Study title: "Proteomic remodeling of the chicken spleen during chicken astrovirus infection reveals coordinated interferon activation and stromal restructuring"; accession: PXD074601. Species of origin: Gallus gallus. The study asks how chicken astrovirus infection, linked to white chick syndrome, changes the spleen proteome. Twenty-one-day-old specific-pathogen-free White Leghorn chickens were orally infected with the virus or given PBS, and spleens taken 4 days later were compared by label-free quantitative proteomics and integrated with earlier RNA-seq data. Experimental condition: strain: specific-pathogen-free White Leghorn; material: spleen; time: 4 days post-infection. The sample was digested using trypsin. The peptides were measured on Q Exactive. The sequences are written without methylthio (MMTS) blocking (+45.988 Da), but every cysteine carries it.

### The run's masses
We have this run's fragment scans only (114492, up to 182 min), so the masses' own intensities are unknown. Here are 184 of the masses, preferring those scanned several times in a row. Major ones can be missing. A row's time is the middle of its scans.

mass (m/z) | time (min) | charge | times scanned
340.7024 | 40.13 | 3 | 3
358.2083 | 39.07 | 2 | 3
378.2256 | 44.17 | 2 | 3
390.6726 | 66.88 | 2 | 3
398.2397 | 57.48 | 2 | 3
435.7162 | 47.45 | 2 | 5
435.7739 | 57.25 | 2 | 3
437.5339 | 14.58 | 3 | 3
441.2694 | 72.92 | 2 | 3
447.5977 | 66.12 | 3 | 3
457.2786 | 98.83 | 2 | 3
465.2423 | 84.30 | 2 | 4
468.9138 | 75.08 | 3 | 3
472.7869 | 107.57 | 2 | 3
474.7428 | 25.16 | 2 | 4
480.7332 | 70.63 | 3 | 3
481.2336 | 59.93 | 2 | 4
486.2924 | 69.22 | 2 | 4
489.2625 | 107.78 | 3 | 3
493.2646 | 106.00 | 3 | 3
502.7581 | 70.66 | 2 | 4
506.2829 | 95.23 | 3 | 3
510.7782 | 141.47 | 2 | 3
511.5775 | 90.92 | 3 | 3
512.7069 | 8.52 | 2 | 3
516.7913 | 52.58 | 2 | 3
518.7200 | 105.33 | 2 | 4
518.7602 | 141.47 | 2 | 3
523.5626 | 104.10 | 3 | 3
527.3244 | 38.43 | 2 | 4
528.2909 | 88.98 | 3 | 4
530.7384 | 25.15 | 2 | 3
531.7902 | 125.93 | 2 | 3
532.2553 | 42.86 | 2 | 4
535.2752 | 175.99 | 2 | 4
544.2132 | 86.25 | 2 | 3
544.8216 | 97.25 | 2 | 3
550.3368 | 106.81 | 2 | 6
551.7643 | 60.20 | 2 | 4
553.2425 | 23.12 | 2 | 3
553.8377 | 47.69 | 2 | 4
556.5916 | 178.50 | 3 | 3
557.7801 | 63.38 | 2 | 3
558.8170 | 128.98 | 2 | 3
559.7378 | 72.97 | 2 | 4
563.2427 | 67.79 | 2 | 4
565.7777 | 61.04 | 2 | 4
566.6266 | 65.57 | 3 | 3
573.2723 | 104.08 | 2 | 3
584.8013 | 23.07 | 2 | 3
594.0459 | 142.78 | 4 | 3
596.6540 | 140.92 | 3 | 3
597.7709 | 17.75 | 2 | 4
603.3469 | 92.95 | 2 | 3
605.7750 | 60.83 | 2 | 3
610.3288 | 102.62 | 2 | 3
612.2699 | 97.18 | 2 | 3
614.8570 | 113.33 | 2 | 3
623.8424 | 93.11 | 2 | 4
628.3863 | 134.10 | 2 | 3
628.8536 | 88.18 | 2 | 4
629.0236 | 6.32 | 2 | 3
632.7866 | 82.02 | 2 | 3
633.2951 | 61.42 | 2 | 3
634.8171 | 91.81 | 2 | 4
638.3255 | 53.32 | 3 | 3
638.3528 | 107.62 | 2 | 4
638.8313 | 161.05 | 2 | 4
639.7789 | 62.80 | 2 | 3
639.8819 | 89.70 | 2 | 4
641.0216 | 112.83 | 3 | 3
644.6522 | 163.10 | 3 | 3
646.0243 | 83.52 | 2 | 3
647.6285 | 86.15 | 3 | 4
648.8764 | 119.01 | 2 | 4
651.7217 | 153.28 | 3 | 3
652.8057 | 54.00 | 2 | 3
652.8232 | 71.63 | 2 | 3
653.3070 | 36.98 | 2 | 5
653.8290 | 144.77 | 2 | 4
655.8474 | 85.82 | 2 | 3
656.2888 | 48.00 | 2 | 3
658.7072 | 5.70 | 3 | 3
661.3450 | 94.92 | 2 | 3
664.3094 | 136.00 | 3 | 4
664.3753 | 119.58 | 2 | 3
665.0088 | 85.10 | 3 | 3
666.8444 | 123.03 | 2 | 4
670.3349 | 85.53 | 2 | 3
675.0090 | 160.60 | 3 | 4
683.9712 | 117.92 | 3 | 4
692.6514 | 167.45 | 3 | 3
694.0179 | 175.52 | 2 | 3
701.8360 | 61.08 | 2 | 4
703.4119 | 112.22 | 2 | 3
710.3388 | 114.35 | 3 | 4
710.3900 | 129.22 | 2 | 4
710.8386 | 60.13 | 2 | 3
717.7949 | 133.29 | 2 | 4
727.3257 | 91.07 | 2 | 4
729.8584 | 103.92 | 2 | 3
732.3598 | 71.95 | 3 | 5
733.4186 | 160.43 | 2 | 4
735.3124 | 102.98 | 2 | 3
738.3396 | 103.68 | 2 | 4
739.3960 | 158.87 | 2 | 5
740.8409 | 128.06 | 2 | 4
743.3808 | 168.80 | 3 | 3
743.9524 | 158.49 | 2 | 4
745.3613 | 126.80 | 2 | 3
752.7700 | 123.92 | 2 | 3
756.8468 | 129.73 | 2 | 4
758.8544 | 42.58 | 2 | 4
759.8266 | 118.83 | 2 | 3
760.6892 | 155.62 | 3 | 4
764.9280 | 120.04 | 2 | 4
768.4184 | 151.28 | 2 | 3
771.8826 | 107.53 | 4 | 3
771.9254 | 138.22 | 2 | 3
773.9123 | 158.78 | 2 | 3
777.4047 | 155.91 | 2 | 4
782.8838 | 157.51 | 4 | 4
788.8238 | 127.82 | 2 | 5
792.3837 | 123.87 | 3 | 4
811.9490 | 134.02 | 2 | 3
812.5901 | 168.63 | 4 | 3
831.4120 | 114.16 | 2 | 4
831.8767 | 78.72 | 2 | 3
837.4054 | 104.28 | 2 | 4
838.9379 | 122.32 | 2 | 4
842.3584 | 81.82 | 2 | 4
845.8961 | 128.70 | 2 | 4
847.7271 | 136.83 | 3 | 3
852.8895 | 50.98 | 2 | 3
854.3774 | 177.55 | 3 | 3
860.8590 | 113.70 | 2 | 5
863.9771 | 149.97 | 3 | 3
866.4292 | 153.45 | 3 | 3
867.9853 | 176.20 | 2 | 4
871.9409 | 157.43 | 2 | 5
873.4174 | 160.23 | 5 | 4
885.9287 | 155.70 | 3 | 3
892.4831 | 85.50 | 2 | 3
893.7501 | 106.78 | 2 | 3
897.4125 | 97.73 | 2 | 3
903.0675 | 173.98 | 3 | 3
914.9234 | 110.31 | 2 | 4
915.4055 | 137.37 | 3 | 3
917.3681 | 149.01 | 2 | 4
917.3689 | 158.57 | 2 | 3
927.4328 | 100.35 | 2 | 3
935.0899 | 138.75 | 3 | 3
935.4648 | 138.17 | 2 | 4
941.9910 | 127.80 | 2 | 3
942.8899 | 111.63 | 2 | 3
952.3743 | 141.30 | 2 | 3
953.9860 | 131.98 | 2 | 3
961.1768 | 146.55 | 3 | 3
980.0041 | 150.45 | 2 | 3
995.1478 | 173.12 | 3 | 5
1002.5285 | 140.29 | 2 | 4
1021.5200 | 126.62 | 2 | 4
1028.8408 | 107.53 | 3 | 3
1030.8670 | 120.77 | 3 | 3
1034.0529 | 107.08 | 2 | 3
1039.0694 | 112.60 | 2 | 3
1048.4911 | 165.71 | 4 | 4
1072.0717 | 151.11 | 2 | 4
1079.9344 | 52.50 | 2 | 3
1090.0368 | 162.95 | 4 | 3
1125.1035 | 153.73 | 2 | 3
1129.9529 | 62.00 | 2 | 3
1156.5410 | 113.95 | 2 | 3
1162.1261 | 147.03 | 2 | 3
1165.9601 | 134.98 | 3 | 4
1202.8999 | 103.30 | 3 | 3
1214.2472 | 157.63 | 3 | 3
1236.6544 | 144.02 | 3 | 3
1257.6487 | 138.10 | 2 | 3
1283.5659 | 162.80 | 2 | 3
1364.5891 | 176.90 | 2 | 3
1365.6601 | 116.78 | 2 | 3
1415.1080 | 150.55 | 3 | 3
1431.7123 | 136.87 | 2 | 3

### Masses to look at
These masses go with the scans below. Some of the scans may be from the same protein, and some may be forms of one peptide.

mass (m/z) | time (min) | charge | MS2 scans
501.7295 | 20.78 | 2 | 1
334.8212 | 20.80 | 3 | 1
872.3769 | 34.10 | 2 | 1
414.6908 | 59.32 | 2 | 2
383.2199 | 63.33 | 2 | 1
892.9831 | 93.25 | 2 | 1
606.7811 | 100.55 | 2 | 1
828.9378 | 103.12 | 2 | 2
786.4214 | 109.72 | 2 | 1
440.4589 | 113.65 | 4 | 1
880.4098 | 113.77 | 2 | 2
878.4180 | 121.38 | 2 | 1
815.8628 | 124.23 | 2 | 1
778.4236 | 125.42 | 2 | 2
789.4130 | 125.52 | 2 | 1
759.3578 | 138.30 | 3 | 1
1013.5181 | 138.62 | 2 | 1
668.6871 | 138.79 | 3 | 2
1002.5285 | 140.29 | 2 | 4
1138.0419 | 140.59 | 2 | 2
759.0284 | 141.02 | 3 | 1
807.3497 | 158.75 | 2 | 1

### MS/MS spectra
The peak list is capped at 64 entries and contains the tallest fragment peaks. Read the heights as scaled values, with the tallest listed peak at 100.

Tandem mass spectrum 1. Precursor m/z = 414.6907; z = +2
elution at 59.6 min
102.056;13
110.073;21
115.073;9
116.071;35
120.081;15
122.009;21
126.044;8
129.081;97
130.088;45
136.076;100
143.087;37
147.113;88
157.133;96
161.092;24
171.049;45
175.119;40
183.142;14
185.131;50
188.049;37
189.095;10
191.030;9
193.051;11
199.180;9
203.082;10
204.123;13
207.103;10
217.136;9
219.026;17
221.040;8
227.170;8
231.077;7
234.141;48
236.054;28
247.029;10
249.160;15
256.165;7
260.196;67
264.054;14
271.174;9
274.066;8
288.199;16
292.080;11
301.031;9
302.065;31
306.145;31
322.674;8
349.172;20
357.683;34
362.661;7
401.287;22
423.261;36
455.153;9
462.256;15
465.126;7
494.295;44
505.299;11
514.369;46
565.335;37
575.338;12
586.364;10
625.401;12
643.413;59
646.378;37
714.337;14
Fragment matches: 130.088 is y1-NH3, 136.076 is immonium Y, 147.113 is y1, 236.054 is a2, 260.196 is y2, 292.080 is int CAA, 306.145 is int AAY, 423.261 is y3, 494.295 is y4, 565.335 is y5, 714.337 is y6
Assignment: NCAAYLK (confidence 99%)
Source protein: Myosin-9 (MYH9, P14105) (or a close relative)

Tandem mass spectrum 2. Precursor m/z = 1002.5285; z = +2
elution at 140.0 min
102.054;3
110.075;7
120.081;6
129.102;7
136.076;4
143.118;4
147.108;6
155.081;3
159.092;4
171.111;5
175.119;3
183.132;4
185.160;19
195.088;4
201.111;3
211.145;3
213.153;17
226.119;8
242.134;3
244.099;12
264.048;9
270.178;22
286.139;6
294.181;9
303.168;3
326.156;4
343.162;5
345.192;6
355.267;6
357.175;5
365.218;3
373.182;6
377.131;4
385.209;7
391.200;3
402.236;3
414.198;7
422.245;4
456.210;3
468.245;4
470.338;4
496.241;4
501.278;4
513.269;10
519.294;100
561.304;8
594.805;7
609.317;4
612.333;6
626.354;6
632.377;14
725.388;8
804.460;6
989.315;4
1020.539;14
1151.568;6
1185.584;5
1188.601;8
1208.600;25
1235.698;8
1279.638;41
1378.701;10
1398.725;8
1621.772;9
Fragment matches: 102.054 is immonium E, 120.081 is immonium F, 129.102 is y1-H2O, 155.081 is int PG, 211.145 is int LP, 226.119 is int PGA, 270.178 is b3, 286.139 is int GLD, 294.181 is y2, 343.162 is int DQV, 357.175 is int LDQ, 365.218 is y3, 385.209 is int VGLD, 414.198 is int GLDQ, 422.245 is y4, 519.294 is y5, 609.317 is b6-NH3, 626.354 is b6, 632.377 is y6, 804.460 is y8, 1020.539 is y10, 1151.568 is y11, 1208.600 is y12, 1279.638 is y13, 1378.701 is y14, 1621.772 is y16
Assignment: IVGLDQVAGMSETALPGAFK (confidence 99%)
Source protein: Myosin-9 (MYH9, P14105)

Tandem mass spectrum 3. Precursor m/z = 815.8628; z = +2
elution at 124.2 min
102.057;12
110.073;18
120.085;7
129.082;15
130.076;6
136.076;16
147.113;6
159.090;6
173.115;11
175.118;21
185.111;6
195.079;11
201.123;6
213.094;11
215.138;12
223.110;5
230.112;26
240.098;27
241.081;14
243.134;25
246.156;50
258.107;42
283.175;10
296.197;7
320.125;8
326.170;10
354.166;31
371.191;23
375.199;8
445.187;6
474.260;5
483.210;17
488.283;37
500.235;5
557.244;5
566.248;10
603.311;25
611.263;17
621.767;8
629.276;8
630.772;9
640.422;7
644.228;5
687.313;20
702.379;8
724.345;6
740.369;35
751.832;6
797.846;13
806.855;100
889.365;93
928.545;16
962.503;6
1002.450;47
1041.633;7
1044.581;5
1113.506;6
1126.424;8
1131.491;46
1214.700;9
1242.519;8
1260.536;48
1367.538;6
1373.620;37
Fragment matches: 110.073 is immonium H, 175.118 is y1, 215.138 is int EL-CO, 230.112 is a2, 240.098 is b2-H2O, 241.081 is b2-NH3, 243.134 is int EL, 246.156 is y2, 258.107 is b2, 354.166 is b3-NH3, 371.191 is b3, 375.199 is y3, 445.187 is y7 2+, 483.210 is b4-NH3, 488.283 is y4, 500.235 is b4, 557.244 is y9-H2O 2+, 566.248 is y9 2+, 603.311 is y5, 611.263 is b5-H2O, 621.767 is y10-H2O 2+, 629.276 is b5, 630.772 is y10 2+, 687.313 is y11 2+, 724.345 is b6-H2O, 740.369 is y6, 751.832 is y12 2+, 806.855 is precursor-H2O 2+, 889.365 is y7, 1002.450 is y8, 1126.424 is b9-NH3, 1131.491 is y9, 1242.519 is y10-H2O, 1260.536 is y10, 1373.620 is y11
Assignment: QELEEICHDLEAR (confidence 99%)
Source protein: Myosin-9 (MYH9, P14105)

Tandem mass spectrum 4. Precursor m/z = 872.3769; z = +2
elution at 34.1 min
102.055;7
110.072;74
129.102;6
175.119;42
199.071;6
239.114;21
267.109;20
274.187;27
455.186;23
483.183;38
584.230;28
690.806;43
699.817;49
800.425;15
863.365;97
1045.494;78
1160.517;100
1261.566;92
Fragment matches: 102.055 is immonium E, 110.072 is immonium H, 175.119 is y1, 199.071 is b2-H2O, 239.114 is int HT, 267.109 is int EH, 274.187 is y2, 455.186 is a4, 483.183 is b4, 584.230 is b5, 690.806 is y13-H2O 2+, 699.817 is y13 2+, 863.365 is precursor-H2O 2+, 1045.494 is y10, 1160.517 is y11, 1261.566 is y12
Assignment: DTEHTN(+0.98)GGGNVEEEVR (confidence 90%)
Source protein: RNA-binding protein with multiple splicing 2 (RBPMS2, Q9W6I1)

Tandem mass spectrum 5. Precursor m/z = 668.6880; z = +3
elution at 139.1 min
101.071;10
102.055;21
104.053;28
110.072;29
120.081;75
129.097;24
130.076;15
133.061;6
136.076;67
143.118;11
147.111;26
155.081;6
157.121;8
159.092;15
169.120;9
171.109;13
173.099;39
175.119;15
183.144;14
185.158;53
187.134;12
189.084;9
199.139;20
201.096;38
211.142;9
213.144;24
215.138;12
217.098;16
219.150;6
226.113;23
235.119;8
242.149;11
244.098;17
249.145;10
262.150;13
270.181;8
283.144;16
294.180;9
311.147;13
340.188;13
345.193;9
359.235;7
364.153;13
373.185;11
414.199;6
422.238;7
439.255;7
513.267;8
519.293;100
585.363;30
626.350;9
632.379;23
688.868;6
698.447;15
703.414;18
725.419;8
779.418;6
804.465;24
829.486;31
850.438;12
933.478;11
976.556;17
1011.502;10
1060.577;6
Same neutral mass as scan 2, at another charge. Recurring here: scan 2's b3, b6, y2, y4, y5, y6 and y8.
Fragment matches: 101.071 is immonium Q, 102.055 is immonium E, 104.053 is immonium M, 120.081 is immonium F, 147.111 is y1, 270.181 is b3, 294.180 is y2, 373.185 is int PGAF, 414.199 is int GLDQ, 422.238 is y4, 519.293 is y5, 626.350 is b6, 632.379 is y6, 703.414 is y7, 725.419 is b7, 804.465 is y8
Assignment: IVGLDQVAGMSETALPGAFK (confidence 99%)
Source protein: Myosin-9 (MYH9, P14105)

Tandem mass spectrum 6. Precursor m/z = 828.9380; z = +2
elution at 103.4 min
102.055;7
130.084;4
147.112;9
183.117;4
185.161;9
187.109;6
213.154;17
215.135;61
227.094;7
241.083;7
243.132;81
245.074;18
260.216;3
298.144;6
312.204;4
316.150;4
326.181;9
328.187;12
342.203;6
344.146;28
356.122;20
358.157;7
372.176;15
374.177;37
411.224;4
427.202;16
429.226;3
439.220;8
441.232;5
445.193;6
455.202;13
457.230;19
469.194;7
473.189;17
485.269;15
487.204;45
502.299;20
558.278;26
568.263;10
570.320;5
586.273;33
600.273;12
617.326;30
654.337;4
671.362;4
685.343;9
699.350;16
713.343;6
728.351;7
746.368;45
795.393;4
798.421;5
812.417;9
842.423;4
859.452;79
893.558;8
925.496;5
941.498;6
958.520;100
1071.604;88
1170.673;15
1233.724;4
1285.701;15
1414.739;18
Fragment matches: 102.055 is immonium E, 130.084 is y1-NH3, 147.112 is y1, 243.132 is b2, 328.187 is int DVI, 342.203 is int VLE, 344.146 is int EDV, 372.176 is b3, 457.230 is int EDVI, 469.194 is b4-H2O, 473.189 is int EEDV, 485.269 is y4-NH3, 487.204 is b4, 502.299 is y4, 558.278 is a5, 568.263 is b5-H2O, 586.273 is b5, 617.326 is y5, 671.362 is a6, 699.350 is b6, 728.351 is y6-H2O, 746.368 is y6, 798.421 is b7, 842.423 is y7-NH3, 859.452 is y7, 941.498 is y8-NH3, 958.520 is y8, 1071.604 is y9, 1170.673 is y10, 1285.701 is y11, 1414.739 is y12
Assignment: LEEDVIVLEDQNLK (confidence 99%)
Source protein: Myosin-9 (MYH9, P14105)

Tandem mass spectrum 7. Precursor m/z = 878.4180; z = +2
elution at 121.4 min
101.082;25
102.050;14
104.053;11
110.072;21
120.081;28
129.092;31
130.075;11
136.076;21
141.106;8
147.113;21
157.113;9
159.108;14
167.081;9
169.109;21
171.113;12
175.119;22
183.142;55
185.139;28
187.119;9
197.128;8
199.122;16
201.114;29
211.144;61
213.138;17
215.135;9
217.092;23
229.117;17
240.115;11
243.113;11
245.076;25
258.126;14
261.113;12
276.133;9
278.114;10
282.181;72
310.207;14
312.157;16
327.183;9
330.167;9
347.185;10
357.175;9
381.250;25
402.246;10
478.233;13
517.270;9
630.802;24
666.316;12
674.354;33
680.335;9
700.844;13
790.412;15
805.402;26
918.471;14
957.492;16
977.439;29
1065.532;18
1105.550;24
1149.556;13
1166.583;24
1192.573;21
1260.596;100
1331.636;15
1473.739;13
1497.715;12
Fragment matches: 104.053 is immonium M, 120.081 is immonium F, 147.113 is y1, 312.157 is b3-H2O, 330.167 is b3, 478.233 is y4, 790.412 is y7, 918.471 is y8, 1065.532 is y9, 1149.556 is y10-NH3, 1166.583 is y10, 1260.596 is b11-H2O
Assignment: LSEMETFQAQLMAEK (confidence 99%)
Source protein: Myosin-9 (MYH9, P14105)

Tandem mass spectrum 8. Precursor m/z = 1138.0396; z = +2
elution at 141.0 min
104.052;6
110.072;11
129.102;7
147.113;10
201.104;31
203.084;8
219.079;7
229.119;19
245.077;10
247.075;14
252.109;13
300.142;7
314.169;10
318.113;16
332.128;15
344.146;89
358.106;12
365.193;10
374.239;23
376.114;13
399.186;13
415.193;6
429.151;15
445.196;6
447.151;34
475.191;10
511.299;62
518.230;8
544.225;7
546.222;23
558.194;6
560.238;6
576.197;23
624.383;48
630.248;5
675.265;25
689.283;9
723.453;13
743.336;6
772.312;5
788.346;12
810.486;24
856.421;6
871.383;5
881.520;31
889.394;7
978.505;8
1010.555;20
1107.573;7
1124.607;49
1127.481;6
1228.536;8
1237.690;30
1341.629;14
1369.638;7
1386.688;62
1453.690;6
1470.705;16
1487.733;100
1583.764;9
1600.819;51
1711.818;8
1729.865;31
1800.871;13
Fragment matches: 104.052 is immonium M, 110.072 is immonium H, 129.102 is y1-H2O, 147.113 is y1, 203.084 is int MA, 219.079 is int DM-CO, 229.119 is b2, 245.077 is int ED, 247.075 is int DM, 252.109 is int HN, 314.169 is int AEL, 318.113 is int DMA, 332.128 is int MAE, 344.146 is b3, 365.193 is int LHN, 374.239 is y3, 447.151 is int EDMA, 475.191 is b4, 511.299 is y4, 518.230 is a5, 546.222 is b5, 624.383 is y5, 675.265 is b6, 723.453 is y6, 788.346 is b7, 810.486 is y7, 856.421 is y15-H2O 2+, 871.383 is b8-H2O, 881.520 is y8, 889.394 is b8, 1010.555 is y9, 1107.573 is y10-NH3, 1124.607 is y10, 1237.690 is y11, 1386.688 is y12, 1470.705 is y13-NH3, 1487.733 is y13, 1600.819 is y14, 1729.865 is y15
Assignment: VEDMAELTCLNEASVLHNLK (confidence 99%)
Source protein: Myosin-9 (MYH9, P14105)

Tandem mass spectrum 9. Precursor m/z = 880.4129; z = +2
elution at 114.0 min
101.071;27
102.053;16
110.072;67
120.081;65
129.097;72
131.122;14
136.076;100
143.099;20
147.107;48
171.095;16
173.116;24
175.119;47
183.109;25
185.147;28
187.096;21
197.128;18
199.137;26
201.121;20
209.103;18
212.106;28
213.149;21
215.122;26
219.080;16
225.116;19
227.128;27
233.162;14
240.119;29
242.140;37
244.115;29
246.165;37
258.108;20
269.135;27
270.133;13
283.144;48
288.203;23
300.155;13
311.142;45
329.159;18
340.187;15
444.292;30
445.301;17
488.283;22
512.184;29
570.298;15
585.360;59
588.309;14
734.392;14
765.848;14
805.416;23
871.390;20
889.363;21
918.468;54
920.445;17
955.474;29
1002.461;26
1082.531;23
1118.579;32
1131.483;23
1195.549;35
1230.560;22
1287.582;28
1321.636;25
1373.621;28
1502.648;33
Fragment matches: 101.071 is immonium Q, 110.072 is immonium H, 175.119 is y1, 488.283 is y4, 871.390 is precursor-NH3 2+, 889.363 is y7, 1002.461 is y8, 1131.483 is y9, 1373.621 is y11, 1502.648 is y12
Assignment: KQELEEICHDLEAR as its M+1 isotope (confidence 80%); or other (confidence 20%)
Source protein: Myosin-9 (MYH9, P14105), if the peptide is right

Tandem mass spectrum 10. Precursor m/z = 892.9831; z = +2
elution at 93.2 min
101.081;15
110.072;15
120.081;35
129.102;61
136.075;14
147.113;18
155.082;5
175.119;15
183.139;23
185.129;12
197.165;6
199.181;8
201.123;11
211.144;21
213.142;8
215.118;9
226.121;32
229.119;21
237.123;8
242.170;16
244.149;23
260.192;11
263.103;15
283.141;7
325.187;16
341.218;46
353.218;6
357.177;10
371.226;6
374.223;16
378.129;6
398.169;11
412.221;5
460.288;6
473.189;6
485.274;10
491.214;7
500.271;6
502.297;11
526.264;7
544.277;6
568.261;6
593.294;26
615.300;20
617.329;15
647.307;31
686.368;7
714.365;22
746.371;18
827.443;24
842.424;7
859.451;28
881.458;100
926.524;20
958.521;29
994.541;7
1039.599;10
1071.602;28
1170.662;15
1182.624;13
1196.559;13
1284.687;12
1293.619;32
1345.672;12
Relative to scan 6, this peptide measures about 128.09 Da heavier. Recurring here: scan 6's y1, y4, y5, y6, y7, y8, y9 and y10. Shifted by that mass: that scan's b2 to 371.226 (b3 here), b3 to 500.271 (b4 here), b4 to 615.300 (b5 here), b5 to 714.365 (b6 here), b6 to 827.443 (b7 here).
Fragment matches: 129.102 is y1-H2O, 147.113 is y1, 260.192 is y2, 353.218 is b3-H2O, 371.226 is b3, 473.189 is int EEDV, 485.274 is y4-NH3, 500.271 is b4, 502.297 is y4, 615.300 is b5, 617.329 is y5, 686.368 is a6, 714.365 is b6, 746.371 is y6, 827.443 is b7, 842.424 is y7-NH3, 859.451 is y7, 926.524 is b8, 958.521 is y8, 1039.599 is b9, 1071.602 is y9, 1170.662 is y10
Assignment: KLEEDVIVLEDQNLK (confidence 99%)
Source protein: Myosin-9 (MYH9, P14105)

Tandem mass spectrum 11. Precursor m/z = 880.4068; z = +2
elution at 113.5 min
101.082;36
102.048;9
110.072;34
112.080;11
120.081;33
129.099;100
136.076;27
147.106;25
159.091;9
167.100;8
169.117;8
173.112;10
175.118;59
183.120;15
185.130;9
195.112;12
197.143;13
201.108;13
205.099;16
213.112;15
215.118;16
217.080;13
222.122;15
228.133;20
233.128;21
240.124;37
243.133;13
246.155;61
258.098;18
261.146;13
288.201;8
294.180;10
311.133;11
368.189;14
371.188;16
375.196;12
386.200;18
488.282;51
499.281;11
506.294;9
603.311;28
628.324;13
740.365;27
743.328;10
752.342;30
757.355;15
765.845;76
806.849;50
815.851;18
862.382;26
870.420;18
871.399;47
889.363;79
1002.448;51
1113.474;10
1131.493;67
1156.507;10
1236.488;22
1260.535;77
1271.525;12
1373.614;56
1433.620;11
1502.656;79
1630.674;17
Fragment matches: 110.072 is immonium H, 175.118 is y1, 243.133 is int EL, 246.155 is y2, 368.189 is b3-H2O, 371.188 is int QEL, 375.196 is y3, 386.200 is b3, 488.282 is y4, 499.281 is b4, 603.311 is y5, 628.324 is b5, 740.365 is y6, 743.328 is y12-NH3 2+, 806.849 is y13-H2O 2+, 815.851 is y13 2+, 871.399 is precursor-NH3 2+, 889.363 is y7, 1002.448 is y8, 1113.474 is y9-H2O, 1131.493 is y9, 1156.507 is b9, 1260.535 is y10, 1271.525 is b10, 1373.614 is y11, 1502.656 is y12
Assignment: KQELEEICHDLEAR as its M+1 isotope (confidence 90%)
Source protein: Myosin-9 (MYH9, P14105)

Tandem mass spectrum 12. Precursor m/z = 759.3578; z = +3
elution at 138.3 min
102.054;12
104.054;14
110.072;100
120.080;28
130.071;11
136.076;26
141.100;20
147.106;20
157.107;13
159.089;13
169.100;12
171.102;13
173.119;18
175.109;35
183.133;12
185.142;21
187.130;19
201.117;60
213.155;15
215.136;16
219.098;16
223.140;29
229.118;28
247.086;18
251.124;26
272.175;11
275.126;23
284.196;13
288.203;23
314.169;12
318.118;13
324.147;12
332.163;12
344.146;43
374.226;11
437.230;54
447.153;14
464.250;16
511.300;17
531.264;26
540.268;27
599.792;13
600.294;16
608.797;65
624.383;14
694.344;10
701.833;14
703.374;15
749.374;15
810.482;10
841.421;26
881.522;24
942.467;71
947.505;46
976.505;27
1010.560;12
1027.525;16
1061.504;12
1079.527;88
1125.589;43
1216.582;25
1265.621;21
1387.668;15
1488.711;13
Compared with scan 8, this peptide measures about 0.99 Da heavier. Recurring here: scan 8's b2, b3, y4, y5, y7, y8 and y9. Shifted by that mass: scan 8's y10 to 1125.589, y12 to 1387.668, y13 to 1488.711.
Fragment matches: 102.054 is immonium E, 104.054 is immonium M, 110.072 is immonium H, 229.118 is b2, 314.169 is int AEL, 344.146 is b3, 447.153 is int EDMA, 511.300 is y4, 624.383 is y5, 694.344 is y12 2+, 810.482 is y7, 881.522 is y8, 1010.560 is y9, 1125.589 is y10, 1387.668 is y12, 1488.711 is y13
Assignment: VEDMAELTCLN(+0.98)EASVLHNLK (confidence 99%)
Source protein: Myosin-9 (MYH9, P14105)

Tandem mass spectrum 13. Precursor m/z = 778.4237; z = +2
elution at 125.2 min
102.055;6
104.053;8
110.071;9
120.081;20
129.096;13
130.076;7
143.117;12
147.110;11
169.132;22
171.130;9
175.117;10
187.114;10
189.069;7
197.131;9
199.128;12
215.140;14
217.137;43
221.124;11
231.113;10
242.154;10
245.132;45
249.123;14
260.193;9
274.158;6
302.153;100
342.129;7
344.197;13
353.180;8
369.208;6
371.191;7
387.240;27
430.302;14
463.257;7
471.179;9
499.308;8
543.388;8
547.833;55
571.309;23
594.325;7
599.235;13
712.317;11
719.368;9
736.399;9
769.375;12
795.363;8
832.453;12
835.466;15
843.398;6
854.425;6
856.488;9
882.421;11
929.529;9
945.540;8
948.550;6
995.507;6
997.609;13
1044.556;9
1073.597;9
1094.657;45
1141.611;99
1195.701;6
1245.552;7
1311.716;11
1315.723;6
Fragment matches: 102.055 is immonium E, 104.053 is immonium M, 217.137 is a2, 245.132 is b2, 274.158 is a3, 302.153 is b3, 342.129 is int PDE, 353.180 is int EQI-H2O, 371.191 is int EQI, 430.302 is y4, 543.388 is y5, 571.309 is y10 2+, 599.235 is int PDEEQ, 712.317 is int PDEEQI, 929.529 is y8, 1044.556 is y9, 1141.611 is y10, 1311.716 is y12
Assignment: IMGIPDEEQIGLLK (confidence 99%)
Source protein: Myosin-9 (MYH9, P14105)

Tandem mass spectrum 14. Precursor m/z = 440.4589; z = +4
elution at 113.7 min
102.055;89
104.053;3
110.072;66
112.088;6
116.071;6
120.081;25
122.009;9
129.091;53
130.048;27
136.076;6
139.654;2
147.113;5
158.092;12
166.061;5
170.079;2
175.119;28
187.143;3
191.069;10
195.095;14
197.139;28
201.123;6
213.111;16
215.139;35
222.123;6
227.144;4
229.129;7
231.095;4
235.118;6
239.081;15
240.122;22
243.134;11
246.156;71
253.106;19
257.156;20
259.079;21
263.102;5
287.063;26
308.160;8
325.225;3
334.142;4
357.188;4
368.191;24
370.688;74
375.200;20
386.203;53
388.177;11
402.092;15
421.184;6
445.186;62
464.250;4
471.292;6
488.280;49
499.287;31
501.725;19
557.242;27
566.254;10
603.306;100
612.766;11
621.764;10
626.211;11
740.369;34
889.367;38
Compared with scan 3, the neutral mass is about 128.10 Da heavier. Shared peaks include scan 3's y2, y3, y4, y5, y6, y7, y7 2+ and y9 2+. Shifted by that mass: that scan's b2 to 386.203 (b3 here), b3 to 499.287 (b4 here).
Fragment matches: 102.055 is immonium E, 110.072 is immonium H, 112.088 is immonium R-NH3, 120.081 is b2-H2O 2+, 158.092 is y1-NH3, 175.119 is y1, 215.139 is int EL-CO, 229.129 is y2-NH3, 243.134 is int EL, 246.156 is y2, 257.156 is b2, 287.063 is int CH, 357.188 is y3-H2O, 368.191 is b3-H2O, 370.688 is y6 2+, 375.200 is y3, 386.203 is b3, 402.092 is int CHD, 445.186 is y7 2+, 471.292 is a4, 488.280 is y4, 499.287 is b4, 501.725 is y8 2+, 557.242 is y9-H2O 2+, 566.254 is y9 2+, 603.306 is y5, 621.764 is y10-H2O 2+, 740.369 is y6, 889.367 is y7
Assignment: KQELEEICHDLEAR (confidence 99%)
Source protein: Myosin-9 (MYH9, P14105)

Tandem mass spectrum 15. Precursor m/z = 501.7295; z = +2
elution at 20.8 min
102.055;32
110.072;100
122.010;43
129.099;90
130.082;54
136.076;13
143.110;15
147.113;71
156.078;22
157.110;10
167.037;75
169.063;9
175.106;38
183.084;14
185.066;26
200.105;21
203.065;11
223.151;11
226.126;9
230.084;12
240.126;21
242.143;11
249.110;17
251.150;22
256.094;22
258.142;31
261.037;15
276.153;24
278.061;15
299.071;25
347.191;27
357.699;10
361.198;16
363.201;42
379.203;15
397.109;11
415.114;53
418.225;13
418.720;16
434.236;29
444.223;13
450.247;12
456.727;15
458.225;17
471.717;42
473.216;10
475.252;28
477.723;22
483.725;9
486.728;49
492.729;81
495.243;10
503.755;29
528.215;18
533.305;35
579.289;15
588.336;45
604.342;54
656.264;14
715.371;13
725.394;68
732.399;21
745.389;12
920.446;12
Fragment matches: 102.055 is immonium E, 110.072 is immonium H, 122.010 is a1, 147.113 is y1, 200.105 is int QA, 251.150 is int HL, 256.094 is b4-NH3 2+, 258.142 is y2-H2O, 261.037 is b2-NH3, 276.153 is y2, 278.061 is b2, 347.191 is y3, 363.201 is y6 2+, 397.109 is b3-H2O, 418.225 is y7-H2O 2+, 418.720 is y7-NH3 2+, 450.247 is int HLQA, 458.225 is y4-NH3, 475.252 is y4, 492.729 is precursor-H2O 2+, 588.336 is y5, 656.264 is b5, 725.394 is y6
Assignment: CQHLQAEK (confidence 99%)
Source protein: Myosin-9 (MYH9, P14105)

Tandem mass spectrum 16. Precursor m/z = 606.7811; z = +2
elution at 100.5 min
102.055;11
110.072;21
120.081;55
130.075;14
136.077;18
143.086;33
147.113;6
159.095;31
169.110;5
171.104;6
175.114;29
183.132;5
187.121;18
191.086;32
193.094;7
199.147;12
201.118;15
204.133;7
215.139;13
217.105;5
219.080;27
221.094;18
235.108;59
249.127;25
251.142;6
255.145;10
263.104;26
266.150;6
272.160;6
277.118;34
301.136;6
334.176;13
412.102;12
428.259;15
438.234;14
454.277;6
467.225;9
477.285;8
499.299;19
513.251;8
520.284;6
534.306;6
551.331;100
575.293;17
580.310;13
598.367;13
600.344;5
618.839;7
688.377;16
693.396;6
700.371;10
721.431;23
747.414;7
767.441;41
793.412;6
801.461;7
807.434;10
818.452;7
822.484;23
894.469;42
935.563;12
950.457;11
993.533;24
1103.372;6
Fragment matches: 110.072 is immonium H, 120.081 is immonium F, 136.077 is immonium Y, 147.113 is y1, 204.133 is y2, 235.108 is a2, 263.104 is b2, 412.102 is b3, 438.234 is y4, 575.293 is y5, 688.377 is y6, 801.461 is y7, 950.457 is y8
Assignment: DFCIIHYAGK (confidence 95%)
Source protein: Myosin-9 (MYH9, P14105)

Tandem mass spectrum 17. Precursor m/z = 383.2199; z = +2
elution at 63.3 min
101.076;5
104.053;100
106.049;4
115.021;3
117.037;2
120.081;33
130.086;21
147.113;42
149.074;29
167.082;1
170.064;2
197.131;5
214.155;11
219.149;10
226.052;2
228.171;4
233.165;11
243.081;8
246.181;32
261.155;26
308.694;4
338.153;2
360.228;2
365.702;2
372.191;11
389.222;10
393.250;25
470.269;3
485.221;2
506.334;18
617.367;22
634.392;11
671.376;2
Fragment matches: nothing assigned
Assignment: no peptide assigned

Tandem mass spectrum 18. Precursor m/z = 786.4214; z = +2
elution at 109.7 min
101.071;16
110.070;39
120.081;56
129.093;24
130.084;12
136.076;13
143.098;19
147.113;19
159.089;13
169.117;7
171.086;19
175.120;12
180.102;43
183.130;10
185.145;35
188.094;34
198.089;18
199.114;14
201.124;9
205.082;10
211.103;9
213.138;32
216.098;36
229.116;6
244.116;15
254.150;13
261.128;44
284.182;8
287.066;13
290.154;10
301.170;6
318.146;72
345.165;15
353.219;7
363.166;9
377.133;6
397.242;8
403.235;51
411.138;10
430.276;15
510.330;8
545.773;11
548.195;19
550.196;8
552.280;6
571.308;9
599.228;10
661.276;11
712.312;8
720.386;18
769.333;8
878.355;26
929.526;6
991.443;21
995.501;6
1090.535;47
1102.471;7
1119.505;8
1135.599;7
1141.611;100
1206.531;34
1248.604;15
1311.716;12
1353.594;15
Compared with scan 13, the neutral mass is about 16.00 Da heavier. The peaks in common include scan 13's y8, y10, y10 2+ and y12. Moved by the same mass: that scan's b2 to 261.128, b3 to 318.146.
Fragment matches: 101.071 is immonium Q, 130.084 is y1-NH3, 147.113 is y1, 254.150 is b3-CH4SO, 261.128 is b2, 290.154 is a3, 318.146 is b3, 571.308 is y10 2+, 599.228 is int PDEEQ, 712.312 is int PDEEQI, 929.526 is y8, 1141.611 is y10, 1311.716 is y12
Assignment: IM(+15.99)GIPDEEQIGLLK (confidence 90%)
Source protein: Myosin-9 (MYH9, P14105)

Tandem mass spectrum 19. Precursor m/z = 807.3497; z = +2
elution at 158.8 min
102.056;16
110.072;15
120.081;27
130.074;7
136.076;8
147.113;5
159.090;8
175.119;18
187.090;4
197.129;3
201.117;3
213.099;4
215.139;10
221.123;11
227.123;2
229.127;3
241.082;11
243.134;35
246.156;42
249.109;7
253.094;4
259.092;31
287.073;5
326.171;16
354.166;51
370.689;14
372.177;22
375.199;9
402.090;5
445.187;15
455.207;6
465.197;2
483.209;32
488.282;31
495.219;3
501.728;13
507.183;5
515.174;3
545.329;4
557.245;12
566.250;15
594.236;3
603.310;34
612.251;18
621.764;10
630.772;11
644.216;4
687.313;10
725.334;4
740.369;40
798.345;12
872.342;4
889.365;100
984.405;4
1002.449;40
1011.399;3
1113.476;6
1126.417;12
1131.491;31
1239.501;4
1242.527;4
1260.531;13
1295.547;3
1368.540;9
Against scan 3, the neutral mass is about 17.03 Da lighter. The peaks in common include scan 3's y7, y7 2+, y8, y9, y9 2+, y10, y10 2+ and y11 2+. Moved by the same mass: scan 3's b2 to 241.082, b3 to 354.166, b4 to 483.209, b5 to 612.251.
Fragment matches: 102.056 is immonium E, 110.072 is immonium H, 175.119 is y1, 215.139 is int EL-CO, 229.127 is y2-NH3, 241.082 is b2, 243.134 is int EL, 246.156 is y2, 253.094 is int HD, 259.092 is int EE, 326.171 is a3, 354.166 is b3, 370.689 is y6 2+, 372.177 is int ELE, 375.199 is y3, 402.090 is int CHD, 445.187 is y7 2+, 465.197 is b4-H2O, 483.209 is b4, 488.282 is y4, 495.219 is int HDLE, 501.728 is y8 2+, 515.174 is int ICHD, 557.245 is y9-H2O 2+, 566.250 is y9 2+, 594.236 is b5-H2O, 603.310 is y5, 612.251 is b5, 621.764 is y10-H2O 2+, 630.772 is y10 2+, 687.313 is y11 2+, 725.334 is b6, 740.369 is y6, 798.345 is precursor-H2O 2+, 872.342 is y7-NH3, 889.365 is y7, 1002.449 is y8, 1011.399 is b8, 1113.476 is y9-H2O, 1126.417 is b9, 1131.491 is y9, 1239.501 is b10, 1242.527 is y10-H2O, 1260.531 is y10, 1368.540 is b11
Assignment: (-17.03)-QELEEICHDLEAR (confidence 99%)
Source protein: Myosin-9 (MYH9, P14105)

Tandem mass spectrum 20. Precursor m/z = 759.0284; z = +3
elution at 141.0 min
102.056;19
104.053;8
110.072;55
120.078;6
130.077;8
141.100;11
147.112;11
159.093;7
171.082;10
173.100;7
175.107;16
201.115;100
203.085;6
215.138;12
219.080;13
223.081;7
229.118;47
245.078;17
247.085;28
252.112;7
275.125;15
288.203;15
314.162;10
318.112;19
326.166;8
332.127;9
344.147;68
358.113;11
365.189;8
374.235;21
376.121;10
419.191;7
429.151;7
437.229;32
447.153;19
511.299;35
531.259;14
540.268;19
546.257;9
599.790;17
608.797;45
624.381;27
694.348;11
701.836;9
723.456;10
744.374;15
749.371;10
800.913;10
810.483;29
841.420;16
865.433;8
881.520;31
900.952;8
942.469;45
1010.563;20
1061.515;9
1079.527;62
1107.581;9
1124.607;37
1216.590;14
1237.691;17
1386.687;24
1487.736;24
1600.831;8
Same neutral mass as scan 8, at another charge and at about the same time. The peaks in common include that scan's y7, y8, y9, y10, y11, y12, y13 and y14.
Fragment matches: 102.056 is immonium E, 104.053 is immonium M, 110.072 is immonium H, 147.112 is y1, 203.085 is int MA, 215.138 is int LT, 229.118 is b2, 245.078 is int ED, 318.112 is int DMA, 332.127 is int MAE, 344.147 is b3, 447.153 is int EDMA, 511.299 is y4, 624.381 is y5, 723.456 is y6, 744.374 is y13 2+, 800.913 is y14 2+, 810.483 is y7, 865.433 is y15 2+, 881.520 is y8, 900.952 is y16 2+, 1010.563 is y9, 1107.581 is y10-NH3, 1124.607 is y10, 1237.691 is y11, 1386.687 is y12, 1487.736 is y13, 1600.831 is y14
Assignment: VEDMAELTCLNEASVLHNLK (confidence 99%)
Source protein: Myosin-9 (MYH9, P14105)

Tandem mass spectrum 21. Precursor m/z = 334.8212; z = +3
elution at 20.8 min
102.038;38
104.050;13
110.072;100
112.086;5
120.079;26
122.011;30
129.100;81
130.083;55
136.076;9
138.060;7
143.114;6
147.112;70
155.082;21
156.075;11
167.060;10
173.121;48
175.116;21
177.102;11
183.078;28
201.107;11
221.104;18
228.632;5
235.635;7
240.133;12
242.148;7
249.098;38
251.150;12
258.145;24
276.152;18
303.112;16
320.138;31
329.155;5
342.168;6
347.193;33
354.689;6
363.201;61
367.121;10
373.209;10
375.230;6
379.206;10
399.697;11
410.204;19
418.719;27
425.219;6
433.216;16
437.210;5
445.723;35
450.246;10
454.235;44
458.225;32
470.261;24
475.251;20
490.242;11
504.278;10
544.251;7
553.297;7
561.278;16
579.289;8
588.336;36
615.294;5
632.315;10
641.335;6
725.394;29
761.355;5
The same neutral mass as scan 15, at another charge and at about the same time. The peaks in common include that scan's y1, y2, y3, y4, y5, y6 and y6 2+.
Fragment matches: 110.072 is immonium H, 122.011 is a1, 147.112 is y1, 258.145 is y2-H2O, 276.152 is y2, 347.193 is y3, 354.689 is y6-NH3 2+, 363.201 is y6 2+, 379.206 is int QHL, 418.719 is y7-NH3 2+, 450.246 is int HLQA, 458.225 is y4-NH3, 475.251 is y4, 588.336 is y5, 725.394 is y6
Assignment: CQHLQAEK (confidence 99%)
Source protein: Myosin-9 (MYH9, P14105)

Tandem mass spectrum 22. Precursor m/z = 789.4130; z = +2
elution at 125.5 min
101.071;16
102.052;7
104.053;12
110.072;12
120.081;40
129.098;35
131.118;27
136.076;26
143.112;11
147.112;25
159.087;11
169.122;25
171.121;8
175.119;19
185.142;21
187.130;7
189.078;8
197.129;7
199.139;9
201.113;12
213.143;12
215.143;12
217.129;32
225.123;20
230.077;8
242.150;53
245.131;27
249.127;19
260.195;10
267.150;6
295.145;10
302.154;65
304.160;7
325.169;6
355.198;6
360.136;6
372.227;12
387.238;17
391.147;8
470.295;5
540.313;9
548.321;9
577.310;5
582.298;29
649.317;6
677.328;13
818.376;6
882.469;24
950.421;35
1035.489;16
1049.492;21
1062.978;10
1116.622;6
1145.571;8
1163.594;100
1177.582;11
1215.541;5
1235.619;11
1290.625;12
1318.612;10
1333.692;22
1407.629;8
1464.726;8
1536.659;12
Fragment matches: 101.071 is immonium Q, 104.053 is immonium M, 147.112 is y1, 245.131 is b2, 260.195 is y2, 302.154 is b3, 582.298 is y10 2+, 1049.492 is y9-NH3, 1145.571 is y10-H2O, 1163.594 is y10, 1290.625 is a12, 1318.612 is b12, 1333.692 is y12, 1464.726 is y13
Assignment: IMGIPDEEQIGLLK and a sodium ion in place of a proton (+21.982 Da), position not fixed by the fragments (confidence 40%); or other (confidence 60%)
Source protein: Myosin-9 (MYH9, P14105), if the peptide is right

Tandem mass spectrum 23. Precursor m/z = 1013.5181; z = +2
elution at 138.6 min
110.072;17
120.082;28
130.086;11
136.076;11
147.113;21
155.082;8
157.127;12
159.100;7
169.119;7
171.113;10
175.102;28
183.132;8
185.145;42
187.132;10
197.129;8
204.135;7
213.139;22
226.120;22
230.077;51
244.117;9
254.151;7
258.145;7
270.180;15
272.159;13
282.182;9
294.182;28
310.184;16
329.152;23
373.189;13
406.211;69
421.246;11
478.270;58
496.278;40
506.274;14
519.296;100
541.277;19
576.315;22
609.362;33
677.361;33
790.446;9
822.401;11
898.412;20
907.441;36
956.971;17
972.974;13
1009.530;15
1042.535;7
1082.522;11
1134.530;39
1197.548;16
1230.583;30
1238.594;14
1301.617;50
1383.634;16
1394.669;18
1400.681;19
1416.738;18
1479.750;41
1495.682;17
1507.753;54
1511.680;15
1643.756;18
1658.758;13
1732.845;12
Against scan 2, the neutral mass is about 21.98 Da heavier. Shared peaks include that scan's b3, y2 and y5. Shifted by that mass: scan 2's y10 to 1042.535, y12 to 1230.583, y13 to 1301.617, y14 to 1400.681, y16 to 1643.756.
Fragment matches: 120.082 is immonium F, 130.086 is y1-NH3, 147.113 is y1, 226.120 is int PGA, 270.180 is b3, 282.182 is int ALP, 294.182 is y2, 373.189 is int PGAF, 519.296 is y5, 822.401 is y16 2+, 907.441 is y18 2+, 956.971 is y19 2+, 1042.535 is y10, 1230.583 is y12, 1301.617 is y13, 1383.634 is y14-NH3, 1394.669 is b14, 1400.681 is y14, 1479.750 is a15, 1507.753 is b15, 1643.756 is y16, 1732.845 is b18
Assignment: IVGLDQVAGMSETALPGAFK with a sodium ion in place of a proton (+21.982 Da) (unlocalised) (confidence 90%)
Source protein: Myosin-9 (MYH9, P14105)

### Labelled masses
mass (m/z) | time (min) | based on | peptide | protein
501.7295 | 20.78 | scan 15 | CQHLQAEK | MYH9
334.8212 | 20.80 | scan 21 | CQHLQAEK | MYH9
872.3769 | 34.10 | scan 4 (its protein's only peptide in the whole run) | DTEHTN(+0.98)GGGNVEEEVR | RBPMS2 (rests on one peptide)
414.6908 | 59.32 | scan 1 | NCAAYLK | MYH9 (or a close relative)
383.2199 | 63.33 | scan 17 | unknown | -
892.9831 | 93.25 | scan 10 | KLEEDVIVLEDQNLK | MYH9
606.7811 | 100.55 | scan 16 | DFCIIHYAGK | MYH9
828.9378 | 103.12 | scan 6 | LEEDVIVLEDQNLK | MYH9
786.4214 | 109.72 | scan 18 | IM(+15.99)GIPDEEQIGLLK | MYH9
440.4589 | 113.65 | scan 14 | KQELEEICHDLEAR | MYH9
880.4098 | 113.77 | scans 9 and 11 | KQELEEICHDLEAR as its M+1 isotope | MYH9
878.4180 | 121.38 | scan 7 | LSEMETFQAQLMAEK | MYH9
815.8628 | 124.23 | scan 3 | QELEEICHDLEAR | MYH9
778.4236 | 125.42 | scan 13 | IMGIPDEEQIGLLK | MYH9
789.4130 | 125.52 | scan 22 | IMGIPDEEQIGLLK + a sodium ion in place of a proton (+21.982 Da) (site open) (only a guess) | MYH9, if the peptide is right
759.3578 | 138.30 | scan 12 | VEDMAELTCLN(+0.98)EASVLHNLK | MYH9
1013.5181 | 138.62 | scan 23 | IVGLDQVAGMSETALPGAFK plus a sodium ion in place of a proton (+21.982 Da), site not determined | MYH9
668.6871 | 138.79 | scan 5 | IVGLDQVAGMSETALPGAFK | MYH9
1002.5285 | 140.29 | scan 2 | IVGLDQVAGMSETALPGAFK | MYH9
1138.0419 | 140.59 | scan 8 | VEDMAELTCLNEASVLHNLK | MYH9
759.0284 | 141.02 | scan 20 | VEDMAELTCLNEASVLHNLK | MYH9
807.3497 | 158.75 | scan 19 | (-17.03)-QELEEICHDLEAR | MYH9

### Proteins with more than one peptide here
- Scans 1, 2, 3, 5, 6, 7, 8, 10, 11, 12, 13, 14, 15, 16, 18, 19, 20, 21 and 23: 11 peptides of Myosin-9 (MYH9, P14105). These scans cover residues 83-102, 328-341, 567-576, 618-637, 815-821, 868-882, 910-923, 931-938 and 975-989 of its 1959 residues. 1 of the peptides could also come from a close relative. Scans 9 and 22 may belong here too.